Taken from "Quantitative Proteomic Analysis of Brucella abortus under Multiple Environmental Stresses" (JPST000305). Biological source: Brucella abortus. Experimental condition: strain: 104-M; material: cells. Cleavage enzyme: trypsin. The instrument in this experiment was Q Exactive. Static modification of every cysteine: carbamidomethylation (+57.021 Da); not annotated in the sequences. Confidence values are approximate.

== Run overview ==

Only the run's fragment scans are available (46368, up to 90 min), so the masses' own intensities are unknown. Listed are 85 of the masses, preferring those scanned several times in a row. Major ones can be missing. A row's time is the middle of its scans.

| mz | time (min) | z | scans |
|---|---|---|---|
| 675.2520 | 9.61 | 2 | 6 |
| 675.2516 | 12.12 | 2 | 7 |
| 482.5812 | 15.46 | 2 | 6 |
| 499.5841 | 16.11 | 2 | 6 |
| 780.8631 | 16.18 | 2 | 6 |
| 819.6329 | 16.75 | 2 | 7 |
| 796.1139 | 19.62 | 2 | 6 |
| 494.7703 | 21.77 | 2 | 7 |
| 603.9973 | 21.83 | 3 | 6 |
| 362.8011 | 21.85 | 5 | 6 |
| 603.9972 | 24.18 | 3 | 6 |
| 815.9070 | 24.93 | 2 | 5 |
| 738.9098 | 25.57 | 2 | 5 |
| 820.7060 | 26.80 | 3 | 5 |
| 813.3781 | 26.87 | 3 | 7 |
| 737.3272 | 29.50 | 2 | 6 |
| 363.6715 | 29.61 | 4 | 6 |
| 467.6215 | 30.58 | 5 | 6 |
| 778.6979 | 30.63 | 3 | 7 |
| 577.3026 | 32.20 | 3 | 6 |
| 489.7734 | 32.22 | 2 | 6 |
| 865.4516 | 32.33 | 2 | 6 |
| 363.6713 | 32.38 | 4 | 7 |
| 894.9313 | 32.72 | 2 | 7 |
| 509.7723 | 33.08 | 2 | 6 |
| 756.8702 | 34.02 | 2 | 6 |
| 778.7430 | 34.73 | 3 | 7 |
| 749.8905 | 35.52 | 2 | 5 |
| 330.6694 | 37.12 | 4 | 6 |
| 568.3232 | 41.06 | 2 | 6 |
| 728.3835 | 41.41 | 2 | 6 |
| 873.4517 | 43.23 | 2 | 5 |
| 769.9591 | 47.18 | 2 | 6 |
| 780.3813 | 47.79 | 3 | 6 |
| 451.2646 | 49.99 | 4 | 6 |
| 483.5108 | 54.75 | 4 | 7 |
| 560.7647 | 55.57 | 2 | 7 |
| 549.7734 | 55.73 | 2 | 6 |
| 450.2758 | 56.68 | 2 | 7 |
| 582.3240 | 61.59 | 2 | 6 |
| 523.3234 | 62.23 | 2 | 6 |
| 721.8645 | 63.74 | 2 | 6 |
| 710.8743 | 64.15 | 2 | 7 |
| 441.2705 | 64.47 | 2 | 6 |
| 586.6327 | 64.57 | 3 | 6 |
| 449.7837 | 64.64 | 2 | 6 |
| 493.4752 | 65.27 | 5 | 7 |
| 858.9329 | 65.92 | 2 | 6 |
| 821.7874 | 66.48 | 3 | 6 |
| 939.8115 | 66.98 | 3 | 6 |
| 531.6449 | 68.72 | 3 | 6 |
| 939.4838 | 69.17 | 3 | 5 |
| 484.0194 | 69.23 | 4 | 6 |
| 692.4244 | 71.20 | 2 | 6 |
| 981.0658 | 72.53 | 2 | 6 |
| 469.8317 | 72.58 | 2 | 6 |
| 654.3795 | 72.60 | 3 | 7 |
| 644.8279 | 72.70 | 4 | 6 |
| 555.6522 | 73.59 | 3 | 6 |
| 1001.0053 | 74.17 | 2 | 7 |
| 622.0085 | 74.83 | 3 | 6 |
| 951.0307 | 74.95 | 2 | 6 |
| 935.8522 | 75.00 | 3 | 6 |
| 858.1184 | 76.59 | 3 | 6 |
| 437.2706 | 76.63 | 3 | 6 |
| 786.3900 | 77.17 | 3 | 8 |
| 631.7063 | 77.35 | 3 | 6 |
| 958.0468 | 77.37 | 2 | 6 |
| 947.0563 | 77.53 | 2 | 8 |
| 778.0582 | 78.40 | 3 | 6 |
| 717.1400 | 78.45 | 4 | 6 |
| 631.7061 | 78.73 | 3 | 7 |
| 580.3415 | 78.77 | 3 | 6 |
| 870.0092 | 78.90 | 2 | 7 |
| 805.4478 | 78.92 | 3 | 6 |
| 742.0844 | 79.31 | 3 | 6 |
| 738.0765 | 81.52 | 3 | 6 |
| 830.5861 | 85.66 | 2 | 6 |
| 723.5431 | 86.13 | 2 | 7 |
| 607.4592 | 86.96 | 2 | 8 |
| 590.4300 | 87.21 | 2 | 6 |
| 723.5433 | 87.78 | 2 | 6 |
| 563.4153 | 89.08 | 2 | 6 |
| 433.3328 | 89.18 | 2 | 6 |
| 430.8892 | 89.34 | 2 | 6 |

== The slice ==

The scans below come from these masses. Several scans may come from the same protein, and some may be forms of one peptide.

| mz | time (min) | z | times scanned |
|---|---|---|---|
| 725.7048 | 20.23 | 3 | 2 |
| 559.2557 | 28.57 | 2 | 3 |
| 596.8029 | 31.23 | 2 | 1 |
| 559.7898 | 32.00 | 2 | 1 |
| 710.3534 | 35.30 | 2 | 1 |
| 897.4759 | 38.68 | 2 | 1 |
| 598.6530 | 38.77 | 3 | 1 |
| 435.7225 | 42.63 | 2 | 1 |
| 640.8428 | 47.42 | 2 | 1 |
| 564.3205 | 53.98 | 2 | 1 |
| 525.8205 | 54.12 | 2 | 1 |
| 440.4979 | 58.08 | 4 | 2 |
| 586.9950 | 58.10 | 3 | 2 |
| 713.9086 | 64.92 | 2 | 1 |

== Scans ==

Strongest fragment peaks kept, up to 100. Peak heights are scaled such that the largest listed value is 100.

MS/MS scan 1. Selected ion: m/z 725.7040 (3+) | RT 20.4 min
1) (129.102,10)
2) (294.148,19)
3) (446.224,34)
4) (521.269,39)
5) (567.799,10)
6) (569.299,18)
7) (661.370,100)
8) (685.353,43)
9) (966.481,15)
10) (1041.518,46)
Top hit: KPDEAKPEAPAPSATPAAPSDK (weak, 60%)
Protein: TPR domain protein (BruAb1_0425, Q57EW3), if the peptide is right
Identified fragments: y1-H2O 129.102, y4 446.224, y11(2+) 521.269, b11(2+) 567.799, y7 685.353, b9 966.481, y11 1041.518

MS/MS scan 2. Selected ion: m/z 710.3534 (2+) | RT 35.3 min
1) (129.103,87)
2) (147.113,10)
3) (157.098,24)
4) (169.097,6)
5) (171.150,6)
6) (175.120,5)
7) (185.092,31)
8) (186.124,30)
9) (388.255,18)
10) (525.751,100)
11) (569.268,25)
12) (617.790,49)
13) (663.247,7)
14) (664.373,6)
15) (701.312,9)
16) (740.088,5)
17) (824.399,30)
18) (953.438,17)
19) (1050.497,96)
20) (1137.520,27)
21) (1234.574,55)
Top hit: GKPSPECFELGAK (very strong, 99%)
Protein: Hydrolase, haloacid dehalogenase-like family (BruAb1_0873, Q57DP5)
Identified fragments: y1-H2O 129.103, y1 147.113, PS-CO internal 157.098, b2-NH3 169.097, PS internal 185.092, b2 186.124, y4 388.255, y9(2+) 525.751, y10(2+) 569.268, y11(2+) 617.790, PECFE internal 663.247, y6 664.373, y7 824.399, y8 953.438, y9 1050.497, y10 1137.520, y11 1234.574

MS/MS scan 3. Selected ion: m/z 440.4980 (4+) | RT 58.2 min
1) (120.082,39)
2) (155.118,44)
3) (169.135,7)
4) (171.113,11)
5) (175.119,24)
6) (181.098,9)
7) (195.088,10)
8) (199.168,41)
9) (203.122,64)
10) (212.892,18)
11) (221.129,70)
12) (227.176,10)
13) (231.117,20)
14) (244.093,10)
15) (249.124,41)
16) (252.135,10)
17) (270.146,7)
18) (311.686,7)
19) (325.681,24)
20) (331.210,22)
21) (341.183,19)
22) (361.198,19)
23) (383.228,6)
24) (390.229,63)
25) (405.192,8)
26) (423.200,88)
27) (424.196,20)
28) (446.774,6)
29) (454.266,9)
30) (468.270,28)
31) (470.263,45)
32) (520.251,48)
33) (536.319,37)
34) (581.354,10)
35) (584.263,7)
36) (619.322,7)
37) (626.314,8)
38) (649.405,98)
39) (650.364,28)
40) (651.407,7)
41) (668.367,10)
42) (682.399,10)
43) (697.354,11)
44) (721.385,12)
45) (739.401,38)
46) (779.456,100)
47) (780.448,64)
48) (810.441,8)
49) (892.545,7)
Top hit: HGIDPVTFLPTIHGVR (very strong, 99%)
Protein: Hydrolase, haloacid dehalogenase-like family (BruAb1_0873, Q57DP5)
Identified fragments: imm F 120.082, y1 175.119, b2 195.088, y3 331.210, y7(2+) 390.229, b4-H2O 405.192, b4 423.200, y8(2+) 446.774, y4 468.270, b5 520.251, y5 581.354, b6 619.322, y6 682.399, y7 779.456, y8 892.545

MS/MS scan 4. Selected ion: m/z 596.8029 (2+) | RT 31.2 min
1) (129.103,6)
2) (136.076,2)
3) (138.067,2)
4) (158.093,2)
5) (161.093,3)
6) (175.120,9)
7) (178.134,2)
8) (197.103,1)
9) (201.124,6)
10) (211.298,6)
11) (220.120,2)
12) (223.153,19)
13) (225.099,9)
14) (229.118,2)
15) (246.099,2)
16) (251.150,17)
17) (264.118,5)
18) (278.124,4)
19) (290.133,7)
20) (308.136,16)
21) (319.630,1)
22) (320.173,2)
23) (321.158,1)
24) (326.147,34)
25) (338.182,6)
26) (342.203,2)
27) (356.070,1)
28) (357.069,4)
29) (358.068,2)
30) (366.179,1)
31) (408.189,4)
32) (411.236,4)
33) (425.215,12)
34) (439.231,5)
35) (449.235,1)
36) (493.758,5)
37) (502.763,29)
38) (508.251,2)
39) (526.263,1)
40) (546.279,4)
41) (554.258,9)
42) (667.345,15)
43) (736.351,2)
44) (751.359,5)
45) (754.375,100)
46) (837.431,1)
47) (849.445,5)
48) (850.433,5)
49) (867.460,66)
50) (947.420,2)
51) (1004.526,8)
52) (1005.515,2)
Top hit: TSHLSIESYR (very strong, 99%)
Protein: Hydrolase, haloacid dehalogenase-like family (BruAb1_0873, Q57DP5)
Identified fragments: imm Y 136.076, y1-NH3 158.093, a2 161.093, y1 175.120, SH-CO internal 197.103, LS internal 201.124, SH internal 225.099, HL internal 251.150, b3-H2O 308.136, y2-H2O 320.173, y2-NH3 321.158, b3 326.147, y2 338.182, y3-NH3 408.189, a4 411.236, y3 425.215, b4 439.231, y8-H2O(2+) 493.758, y8(2+) 502.763, b5-H2O 508.251, b5 526.263, y9(2+) 546.279, y4 554.258, y5 667.345, y6 754.375, y7-H2O 849.445, y7-NH3 850.433, y7 867.460, y8 1004.526

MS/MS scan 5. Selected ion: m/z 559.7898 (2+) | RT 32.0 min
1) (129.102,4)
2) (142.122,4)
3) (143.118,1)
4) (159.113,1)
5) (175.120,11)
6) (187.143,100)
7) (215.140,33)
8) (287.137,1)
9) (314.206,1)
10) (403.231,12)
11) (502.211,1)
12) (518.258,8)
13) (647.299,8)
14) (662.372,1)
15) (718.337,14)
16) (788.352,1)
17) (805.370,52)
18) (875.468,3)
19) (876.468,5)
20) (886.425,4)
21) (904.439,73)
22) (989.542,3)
Top hit: TIVSAEDVER (very strong, 99%)
Protein: Hydrolase, haloacid dehalogenase-like family (BruAb1_0873, Q57DP5)
Identified fragments: y1 175.120, a2 187.143, b2 215.140, y2-NH3 287.137, b3 314.206, y3 403.231, y4 518.258, y5 647.299, y6 718.337, y7 805.370, y8-H2O 886.425, y8 904.439

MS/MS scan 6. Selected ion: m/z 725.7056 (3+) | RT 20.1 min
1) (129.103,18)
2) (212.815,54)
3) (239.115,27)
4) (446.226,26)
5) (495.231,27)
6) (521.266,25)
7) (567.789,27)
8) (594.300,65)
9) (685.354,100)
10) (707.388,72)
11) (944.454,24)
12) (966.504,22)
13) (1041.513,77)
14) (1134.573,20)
Top hit: KPDEAKPEAPAPSATPAAPSDK (weak, 60%)
Protein: TPR domain protein (BruAb1_0425, Q57EW3), if the peptide is right
Identified fragments: y1-H2O 129.103, y4 446.226, y11(2+) 521.266, b11(2+) 567.789, y7 685.354, y10 944.454, b9 966.504, y11 1041.513, b11 1134.573

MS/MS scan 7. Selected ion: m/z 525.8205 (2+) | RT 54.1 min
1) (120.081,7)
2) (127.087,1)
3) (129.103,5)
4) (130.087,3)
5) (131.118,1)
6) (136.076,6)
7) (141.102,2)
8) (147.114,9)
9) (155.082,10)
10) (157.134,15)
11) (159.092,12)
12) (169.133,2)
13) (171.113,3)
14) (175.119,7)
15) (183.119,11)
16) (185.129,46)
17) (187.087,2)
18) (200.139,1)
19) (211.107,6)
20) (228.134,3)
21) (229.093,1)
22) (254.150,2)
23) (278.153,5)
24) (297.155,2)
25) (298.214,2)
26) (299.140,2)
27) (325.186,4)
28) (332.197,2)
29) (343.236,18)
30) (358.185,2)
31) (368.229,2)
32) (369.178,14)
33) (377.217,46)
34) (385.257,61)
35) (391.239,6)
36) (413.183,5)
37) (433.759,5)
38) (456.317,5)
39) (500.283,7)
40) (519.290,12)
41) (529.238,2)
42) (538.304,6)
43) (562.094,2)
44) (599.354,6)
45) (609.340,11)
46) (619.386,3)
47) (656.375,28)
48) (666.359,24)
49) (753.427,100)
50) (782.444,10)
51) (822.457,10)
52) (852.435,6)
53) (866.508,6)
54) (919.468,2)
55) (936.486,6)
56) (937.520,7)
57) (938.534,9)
Top hit: LALPGVDPIR (very strong, 99%)
Protein: Hydrolase, haloacid dehalogenase-like family (BruAb1_0873, Q57DP5)
Identified fragments: PG-CO internal 127.087, PG internal 155.082, a2 157.134, y1 175.119, b2 185.129, PGV internal 254.150, b3 298.214, y3-NH3 368.229, PGVD internal 369.178, y7(2+) 377.217, y3 385.257, y8(2+) 433.759, y4 500.283, y5 599.354, y6 656.375, y7 753.427, y8 866.508

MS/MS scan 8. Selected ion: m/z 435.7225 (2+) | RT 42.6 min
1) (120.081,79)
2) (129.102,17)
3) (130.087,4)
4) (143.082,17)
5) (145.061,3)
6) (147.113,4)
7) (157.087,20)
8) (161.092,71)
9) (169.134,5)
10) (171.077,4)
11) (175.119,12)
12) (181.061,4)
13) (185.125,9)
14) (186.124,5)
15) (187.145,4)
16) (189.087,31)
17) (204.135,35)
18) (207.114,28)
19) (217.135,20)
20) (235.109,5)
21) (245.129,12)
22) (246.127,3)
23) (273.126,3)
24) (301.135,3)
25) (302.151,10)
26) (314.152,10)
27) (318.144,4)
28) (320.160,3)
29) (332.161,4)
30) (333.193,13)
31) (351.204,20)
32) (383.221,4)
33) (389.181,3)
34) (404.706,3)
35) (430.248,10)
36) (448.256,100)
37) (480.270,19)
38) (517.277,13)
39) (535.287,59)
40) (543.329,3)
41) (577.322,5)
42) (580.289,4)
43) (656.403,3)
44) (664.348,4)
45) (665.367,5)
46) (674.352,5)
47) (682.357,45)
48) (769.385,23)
Top hit: TSFSPFGK (very strong, 99%)
Protein: Hydrolase, haloacid dehalogenase-like family (BruAb1_0873, Q57DP5)
Identified fragments: imm F 120.081, y1-H2O 129.102, y1-NH3 130.087, y1 147.113, a2 161.092, b2-H2O 171.077, y2-H2O 186.124, b2 189.087, y2 204.135, SF-CO internal 207.114, PF-CO internal 217.135, SF internal 235.109, PF internal 245.129, PFG internal 302.151, FSP-H2O internal 314.152, b3-H2O 318.144, FSP internal 332.161, y3-H2O 333.193, y3 351.204, SPFG internal 389.181, y4-H2O 430.248, y4 448.256, y5-H2O 517.277, y5 535.287, y6-H2O 664.348, y6 682.357, y7 769.385

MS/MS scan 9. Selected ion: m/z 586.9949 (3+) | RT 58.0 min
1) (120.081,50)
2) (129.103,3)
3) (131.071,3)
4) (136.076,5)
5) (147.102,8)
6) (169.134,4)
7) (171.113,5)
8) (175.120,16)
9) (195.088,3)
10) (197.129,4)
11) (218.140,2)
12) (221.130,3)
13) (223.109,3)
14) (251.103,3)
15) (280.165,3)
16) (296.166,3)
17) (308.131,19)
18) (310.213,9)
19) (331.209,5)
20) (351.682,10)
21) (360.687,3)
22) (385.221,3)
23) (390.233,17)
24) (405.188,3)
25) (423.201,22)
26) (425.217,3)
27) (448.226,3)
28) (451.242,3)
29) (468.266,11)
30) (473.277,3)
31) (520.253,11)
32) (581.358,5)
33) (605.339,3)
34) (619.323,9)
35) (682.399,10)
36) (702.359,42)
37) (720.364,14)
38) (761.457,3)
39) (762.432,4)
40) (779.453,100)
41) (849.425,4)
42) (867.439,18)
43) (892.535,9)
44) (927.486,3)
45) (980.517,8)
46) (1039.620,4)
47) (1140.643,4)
The same neutral mass as scan 3, at another charge and at about the same time. Recurring here: scan 3's y1, y3, y4, y5, y6, y7, y7(2+) and y8.
Top hit: HGIDPVTFLPTIHGVR (very strong, 99%)
Protein: Hydrolase, haloacid dehalogenase-like family (BruAb1_0873, Q57DP5)
Identified fragments: imm F 120.081, PV-CO internal 169.134, GI internal 171.113, y1 175.120, b2 195.088, PV internal 197.129, y3 331.209, b7-H2O(2+) 351.682, b7(2+) 360.687, y7(2+) 390.233, b4-H2O 405.188, b4 423.201, b8-H2O(2+) 425.217, y4-NH3 451.242, y4 468.266, b5 520.253, y5 581.358, PTIHGV internal 605.339, b6 619.323, y6 682.399, b7-H2O 702.359, b7 720.364, y7-H2O 761.457, y7-NH3 762.432, y7 779.453, b8-H2O 849.425, b8 867.439, y8 892.535, b9 980.517, y9 1039.620, y10 1140.643

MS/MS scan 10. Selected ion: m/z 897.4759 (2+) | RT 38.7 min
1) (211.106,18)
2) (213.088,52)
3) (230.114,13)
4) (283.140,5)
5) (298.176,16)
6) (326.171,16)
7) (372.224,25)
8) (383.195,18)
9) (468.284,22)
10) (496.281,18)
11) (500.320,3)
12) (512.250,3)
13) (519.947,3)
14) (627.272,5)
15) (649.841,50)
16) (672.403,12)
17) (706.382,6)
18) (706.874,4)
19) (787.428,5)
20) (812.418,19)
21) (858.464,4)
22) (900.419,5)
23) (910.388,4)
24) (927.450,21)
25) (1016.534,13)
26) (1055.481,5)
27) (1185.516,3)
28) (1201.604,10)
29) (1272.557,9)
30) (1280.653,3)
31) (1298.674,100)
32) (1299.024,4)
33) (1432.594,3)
Top hit: GLPDIPGQSAADATKPAGK (very strong, 99%)
Protein: TPR domain protein (BruAb1_0425, Q57EW3)
Identified fragments: PD internal 213.088, SAA internal 230.114, PGQ internal 283.140, LPD internal 326.171, y4 372.224, b4 383.195, a5 468.284, b5 496.281, y5 500.320, PGQSAA internal 512.250, y14(2+) 649.841, y7 672.403, y15(2+) 706.382, y8 787.428, y17(2+) 812.418, y9 858.464, y11 1016.534, y13 1201.604, y14-H2O 1280.653, y14 1298.674

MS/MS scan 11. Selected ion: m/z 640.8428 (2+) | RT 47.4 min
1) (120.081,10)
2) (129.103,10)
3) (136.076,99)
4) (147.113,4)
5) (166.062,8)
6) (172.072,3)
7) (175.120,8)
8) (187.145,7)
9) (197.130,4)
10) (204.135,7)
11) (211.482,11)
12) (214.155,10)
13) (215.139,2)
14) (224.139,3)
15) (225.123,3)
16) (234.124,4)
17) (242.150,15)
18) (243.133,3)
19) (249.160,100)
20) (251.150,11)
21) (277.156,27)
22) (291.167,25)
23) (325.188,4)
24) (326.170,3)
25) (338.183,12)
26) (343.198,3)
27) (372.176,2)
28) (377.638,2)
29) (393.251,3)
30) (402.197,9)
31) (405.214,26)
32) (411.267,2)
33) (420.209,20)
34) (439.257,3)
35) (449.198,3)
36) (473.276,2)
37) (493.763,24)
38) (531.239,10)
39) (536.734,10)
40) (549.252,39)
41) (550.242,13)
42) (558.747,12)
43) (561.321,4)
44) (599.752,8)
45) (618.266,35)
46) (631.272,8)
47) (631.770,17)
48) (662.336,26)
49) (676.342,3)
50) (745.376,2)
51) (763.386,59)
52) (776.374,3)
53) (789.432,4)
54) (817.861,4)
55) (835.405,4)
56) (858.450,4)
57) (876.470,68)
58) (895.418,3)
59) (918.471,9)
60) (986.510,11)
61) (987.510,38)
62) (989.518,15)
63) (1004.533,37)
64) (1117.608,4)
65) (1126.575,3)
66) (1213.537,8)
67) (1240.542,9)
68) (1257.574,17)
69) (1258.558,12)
Top hit: YLQLTIEESGK (very strong, 99%)
Protein: Hydrolase, haloacid dehalogenase-like family (BruAb1_0873, Q57DP5)
Identified fragments: y1-H2O 129.103, imm Y 136.076, y1 147.113, LT-CO internal 187.145, LT-H2O internal 197.130, y2 204.135, LQ-CO internal 214.155, LT internal 215.139, IE-H2O internal 225.123, LQ internal 242.150, IE internal 243.133, a2 249.160, b2 277.156, y3 291.167, QLT-H2O internal 325.188, QLT internal 343.198, IEE internal 372.176, y4-H2O 402.197, b3 405.214, y4 420.209, y9-H2O(2+) 493.763, y5-H2O 531.239, y5 549.252, y6 662.336, y7-H2O 745.376, y7 763.386, y8-H2O 858.450, y8 876.470, y9-H2O 986.510, y9-NH3 987.510, y9 1004.533, y10 1117.608

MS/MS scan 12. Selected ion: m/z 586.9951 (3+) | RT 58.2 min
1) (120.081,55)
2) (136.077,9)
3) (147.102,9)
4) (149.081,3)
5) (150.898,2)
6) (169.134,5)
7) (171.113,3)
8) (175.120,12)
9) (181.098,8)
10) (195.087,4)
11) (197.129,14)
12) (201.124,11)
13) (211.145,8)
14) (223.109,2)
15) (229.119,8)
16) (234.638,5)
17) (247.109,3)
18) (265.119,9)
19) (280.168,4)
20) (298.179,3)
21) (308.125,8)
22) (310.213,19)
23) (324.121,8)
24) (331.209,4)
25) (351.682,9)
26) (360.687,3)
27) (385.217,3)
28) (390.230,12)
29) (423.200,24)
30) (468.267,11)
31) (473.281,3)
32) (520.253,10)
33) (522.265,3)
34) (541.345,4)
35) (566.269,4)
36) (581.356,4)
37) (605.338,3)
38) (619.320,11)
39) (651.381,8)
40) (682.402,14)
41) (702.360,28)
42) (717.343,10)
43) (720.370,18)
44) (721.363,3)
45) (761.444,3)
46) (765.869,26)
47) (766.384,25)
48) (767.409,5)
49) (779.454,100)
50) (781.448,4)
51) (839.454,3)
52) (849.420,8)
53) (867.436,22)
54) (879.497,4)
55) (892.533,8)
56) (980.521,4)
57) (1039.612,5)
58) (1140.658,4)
Same neutral mass as scan 3, in a different charge state and at about the same time. The peaks in common include that scan's y1, y3, y4, y5, y6, y7, y7(2+) and y8.
Top hit: HGIDPVTFLPTIHGVR (very strong, 99%)
Protein: Hydrolase, haloacid dehalogenase-like family (BruAb1_0873, Q57DP5)
Identified fragments: imm F 120.081, PV-CO internal 169.134, GI internal 171.113, y1 175.120, b2 195.087, PV internal 197.129, VT internal 201.124, LP internal 211.145, ID internal 229.119, y4(2+) 234.638, PVT-H2O internal 280.168, PVT internal 298.179, y3 331.209, b7-H2O(2+) 351.682, b7(2+) 360.687, y7(2+) 390.230, b4 423.200, y4 468.267, b5 520.253, y5 581.356, PTIHGV internal 605.338, b6 619.320, y6 682.402, b7-H2O 702.360, b7 720.370, y7-H2O 761.444, y7 779.454, b8-H2O 849.420, b8 867.436, y8 892.533, b9 980.521, y9 1039.612, y10 1140.658

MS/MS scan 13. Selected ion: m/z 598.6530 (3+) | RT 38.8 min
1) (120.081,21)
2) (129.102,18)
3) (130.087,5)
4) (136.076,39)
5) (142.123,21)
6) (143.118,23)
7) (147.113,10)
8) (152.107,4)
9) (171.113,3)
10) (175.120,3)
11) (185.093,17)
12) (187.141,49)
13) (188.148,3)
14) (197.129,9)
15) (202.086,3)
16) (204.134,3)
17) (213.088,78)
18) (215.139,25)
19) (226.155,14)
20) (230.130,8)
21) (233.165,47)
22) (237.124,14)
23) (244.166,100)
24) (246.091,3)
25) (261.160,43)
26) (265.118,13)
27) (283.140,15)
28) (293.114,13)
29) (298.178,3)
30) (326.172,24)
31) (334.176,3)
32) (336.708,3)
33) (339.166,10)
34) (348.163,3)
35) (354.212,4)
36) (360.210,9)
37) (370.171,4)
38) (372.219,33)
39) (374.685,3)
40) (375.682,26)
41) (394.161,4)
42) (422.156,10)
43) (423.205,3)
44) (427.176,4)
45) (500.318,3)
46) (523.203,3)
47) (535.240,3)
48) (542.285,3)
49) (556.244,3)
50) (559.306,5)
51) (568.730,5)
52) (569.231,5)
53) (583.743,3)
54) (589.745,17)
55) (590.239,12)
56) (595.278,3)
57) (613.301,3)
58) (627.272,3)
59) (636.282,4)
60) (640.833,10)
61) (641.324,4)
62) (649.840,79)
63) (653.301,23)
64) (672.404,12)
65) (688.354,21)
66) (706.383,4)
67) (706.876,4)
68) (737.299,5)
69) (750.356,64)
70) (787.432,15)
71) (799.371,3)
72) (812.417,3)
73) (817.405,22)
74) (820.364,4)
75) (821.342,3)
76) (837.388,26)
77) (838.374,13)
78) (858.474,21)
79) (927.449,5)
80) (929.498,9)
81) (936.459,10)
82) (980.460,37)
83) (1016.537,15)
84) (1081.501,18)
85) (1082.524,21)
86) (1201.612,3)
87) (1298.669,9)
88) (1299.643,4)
Same neutral mass as scan 10, in a different charge state and at about the same time. Recurring here: scan 10's y8, y9, y11, y13, y14, y14(2+), y15(2+) and y17(2+).
Top hit: GLPDIPGQSAADATKPAGK (very strong, 99%)
Protein: TPR domain protein (BruAb1_0425, Q57EW3)
Identified fragments: y1-H2O 129.102, y1-NH3 130.087, a2 143.118, y1 147.113, b2 171.113, y2 204.134, PGQ internal 283.140, LPD internal 326.172, y7(2+) 336.708, y4-H2O 354.212, PGQS internal 370.171, y4 372.219, y5 500.318, y14-H2O(2+) 640.833, y14-NH3(2+) 641.324, y14(2+) 649.840, y7 672.404, y15(2+) 706.383, y8 787.432, y17(2+) 812.417, y9 858.474, y10 929.498, y11 1016.537, y13 1201.612, y14 1298.669
Apparently also in the isolation window: ITYEELSDPK (2+), giving b2 215.139, y2 244.166, y5 559.306, y6 688.354, y8 980.460, y9 1081.501

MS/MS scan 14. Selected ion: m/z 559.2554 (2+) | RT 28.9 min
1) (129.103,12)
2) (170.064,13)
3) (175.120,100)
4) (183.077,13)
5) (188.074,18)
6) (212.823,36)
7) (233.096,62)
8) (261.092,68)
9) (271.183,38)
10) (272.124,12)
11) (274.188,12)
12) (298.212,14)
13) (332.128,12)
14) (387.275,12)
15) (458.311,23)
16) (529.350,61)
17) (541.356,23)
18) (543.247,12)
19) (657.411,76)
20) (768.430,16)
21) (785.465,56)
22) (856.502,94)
Top hit: unassigned
A peptide near this m/z would explain some peaks: MEAQQAALVR (2+), giving y1 175.120, b2 261.092, y2 274.188, b3 332.128, y3 387.275, y4 458.311, y7 785.465, y8 856.502

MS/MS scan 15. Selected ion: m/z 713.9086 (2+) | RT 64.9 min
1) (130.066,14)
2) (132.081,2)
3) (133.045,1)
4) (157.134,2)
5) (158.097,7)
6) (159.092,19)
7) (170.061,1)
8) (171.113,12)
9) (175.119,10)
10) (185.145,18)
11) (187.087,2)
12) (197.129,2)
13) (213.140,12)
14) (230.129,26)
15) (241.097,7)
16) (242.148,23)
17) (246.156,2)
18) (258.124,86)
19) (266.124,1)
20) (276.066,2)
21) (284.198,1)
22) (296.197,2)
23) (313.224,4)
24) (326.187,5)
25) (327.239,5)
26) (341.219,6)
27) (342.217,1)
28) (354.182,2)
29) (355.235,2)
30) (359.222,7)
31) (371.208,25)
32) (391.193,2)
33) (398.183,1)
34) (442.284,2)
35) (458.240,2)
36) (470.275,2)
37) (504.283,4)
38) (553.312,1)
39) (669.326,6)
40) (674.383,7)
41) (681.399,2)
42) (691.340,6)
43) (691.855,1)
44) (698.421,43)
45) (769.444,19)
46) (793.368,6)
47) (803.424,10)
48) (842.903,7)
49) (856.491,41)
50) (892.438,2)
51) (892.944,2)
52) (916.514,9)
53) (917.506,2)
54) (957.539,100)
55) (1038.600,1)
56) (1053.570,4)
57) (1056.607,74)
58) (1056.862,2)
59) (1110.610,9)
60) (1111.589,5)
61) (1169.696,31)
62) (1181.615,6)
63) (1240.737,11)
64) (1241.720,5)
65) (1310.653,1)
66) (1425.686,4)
Top hit: WAIVTSAPLELAR (very strong, 99%)
Protein: Hydrolase, haloacid dehalogenase-like family (BruAb1_0873, Q57DP5)
Identified fragments: imm W 159.092, y1 175.119, a2 230.129, y2 246.156, b2 258.124, AIV internal 284.198, y3-NH3 342.217, b3 371.208, a4 442.284, b4 470.275, b5-H2O 553.312, y6-NH3 681.399, y6 698.421, y8 856.491, y9 957.539, y10-H2O 1038.600, y10 1056.607, y11 1169.696, y12 1240.737
Apparently also in the isolation window: IGALVVCDEAGHIEGILSER (3+), giving b2 171.113, b3 242.148, b4 355.235, y3 391.193, y6 674.383, y7 803.424, y8 916.514, y9 1053.570

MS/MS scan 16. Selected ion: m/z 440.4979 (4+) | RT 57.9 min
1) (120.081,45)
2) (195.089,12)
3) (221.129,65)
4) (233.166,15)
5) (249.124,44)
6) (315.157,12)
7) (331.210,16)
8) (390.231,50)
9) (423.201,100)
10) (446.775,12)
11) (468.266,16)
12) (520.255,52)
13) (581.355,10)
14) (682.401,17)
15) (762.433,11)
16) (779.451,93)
Same neutral mass as scan 9, at another charge and at about the same time. The peaks in common include scan 9's b4, b5, y3, y4, y5, y6, y7 and y7(2+).
Top hit: HGIDPVTFLPTIHGVR (very strong, 99%)
Protein: Hydrolase, haloacid dehalogenase-like family (BruAb1_0873, Q57DP5)
Identified fragments: imm F 120.081, b2 195.089, TF-CO internal 221.129, TF internal 249.124, y3 331.210, y7(2+) 390.231, b4 423.201, y8(2+) 446.775, y4 468.266, b5 520.255, y5 581.355, y6 682.401, y7-NH3 762.433, y7 779.451

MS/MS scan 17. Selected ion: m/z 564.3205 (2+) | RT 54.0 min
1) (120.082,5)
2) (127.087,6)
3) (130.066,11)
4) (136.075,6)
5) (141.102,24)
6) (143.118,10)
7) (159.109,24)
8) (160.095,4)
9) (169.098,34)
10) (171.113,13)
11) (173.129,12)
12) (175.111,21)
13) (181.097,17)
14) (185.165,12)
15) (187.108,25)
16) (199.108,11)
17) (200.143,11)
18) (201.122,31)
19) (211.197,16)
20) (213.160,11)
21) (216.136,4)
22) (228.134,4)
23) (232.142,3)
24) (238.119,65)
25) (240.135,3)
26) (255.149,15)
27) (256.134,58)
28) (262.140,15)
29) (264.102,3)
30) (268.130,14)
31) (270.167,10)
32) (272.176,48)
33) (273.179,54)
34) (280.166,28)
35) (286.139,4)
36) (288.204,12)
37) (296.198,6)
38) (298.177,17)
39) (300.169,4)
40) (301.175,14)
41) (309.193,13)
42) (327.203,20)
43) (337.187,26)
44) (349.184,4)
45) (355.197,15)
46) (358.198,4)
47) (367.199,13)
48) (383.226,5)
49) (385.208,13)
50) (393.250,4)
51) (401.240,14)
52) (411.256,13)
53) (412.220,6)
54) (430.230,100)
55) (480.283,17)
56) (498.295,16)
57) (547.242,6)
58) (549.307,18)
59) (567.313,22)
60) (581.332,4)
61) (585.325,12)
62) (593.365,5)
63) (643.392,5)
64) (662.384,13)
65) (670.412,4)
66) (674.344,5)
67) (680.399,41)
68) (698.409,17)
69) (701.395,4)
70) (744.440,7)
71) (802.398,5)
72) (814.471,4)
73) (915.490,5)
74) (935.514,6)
Top hit: LSLSPTVPASVG (very strong, 99%)
Protein: Hydrolase, haloacid dehalogenase-like family (BruAb1_0873, Q57DP5)
Identified fragments: a2 173.129, y2 175.111, b2 201.122, y3 262.140, SPT-H2O internal 268.130, LSP-H2O internal 280.166, SPT internal 286.139, b3-H2O 296.198, LSP internal 298.177, VPAS internal 355.197, b4-H2O 383.226, SLSP internal 385.208, b4 401.240, y5-H2O 412.220, y5 430.230, b5-H2O 480.283, b5 498.295, b6-H2O 581.332, a7 670.412, b7-H2O 680.399, b7 698.409, b10-H2O 935.514

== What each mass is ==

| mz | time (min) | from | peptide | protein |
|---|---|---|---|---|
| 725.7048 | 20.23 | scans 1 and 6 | KPDEAKPEAPAPSATPAAPSDK (uncertain) | TPR domain protein (Q57EW3), if the peptide is right |
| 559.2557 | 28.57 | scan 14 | unknown | - |
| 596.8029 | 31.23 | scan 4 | TSHLSIESYR | Hydrolase, haloacid dehalogenase-like family (Q57DP5) |
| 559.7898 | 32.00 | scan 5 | TIVSAEDVER | Hydrolase, haloacid dehalogenase-like family (Q57DP5) |
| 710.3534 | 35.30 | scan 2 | GKPSPECFELGAK | Hydrolase, haloacid dehalogenase-like family (Q57DP5) |
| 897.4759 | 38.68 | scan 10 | GLPDIPGQSAADATKPAGK | TPR domain protein (Q57EW3) |
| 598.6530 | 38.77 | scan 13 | GLPDIPGQSAADATKPAGK | TPR domain protein (Q57EW3) |
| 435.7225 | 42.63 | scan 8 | TSFSPFGK | Hydrolase, haloacid dehalogenase-like family (Q57DP5) |
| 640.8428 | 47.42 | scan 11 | YLQLTIEESGK | Hydrolase, haloacid dehalogenase-like family (Q57DP5) |
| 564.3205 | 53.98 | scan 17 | LSLSPTVPASVG | Hydrolase, haloacid dehalogenase-like family (Q57DP5) |
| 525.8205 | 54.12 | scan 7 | LALPGVDPIR | Hydrolase, haloacid dehalogenase-like family (Q57DP5) |
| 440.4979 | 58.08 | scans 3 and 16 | HGIDPVTFLPTIHGVR | Hydrolase, haloacid dehalogenase-like family (Q57DP5) |
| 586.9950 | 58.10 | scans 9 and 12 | HGIDPVTFLPTIHGVR | Hydrolase, haloacid dehalogenase-like family (Q57DP5) |
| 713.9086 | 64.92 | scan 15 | WAIVTSAPLELAR | Hydrolase, haloacid dehalogenase-like family (Q57DP5) |

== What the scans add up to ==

- Scans 2, 3, 4, 5, 7, 8, 9, 11, 12, 15, 16 and 17: 9 peptides of Hydrolase, haloacid dehalogenase-like family (BruAb1_0873, Q57DP5). These scans cover residues 2-9, 40-55, 63-72, 106-118, 131-153 and 195-227 of its 227 residues.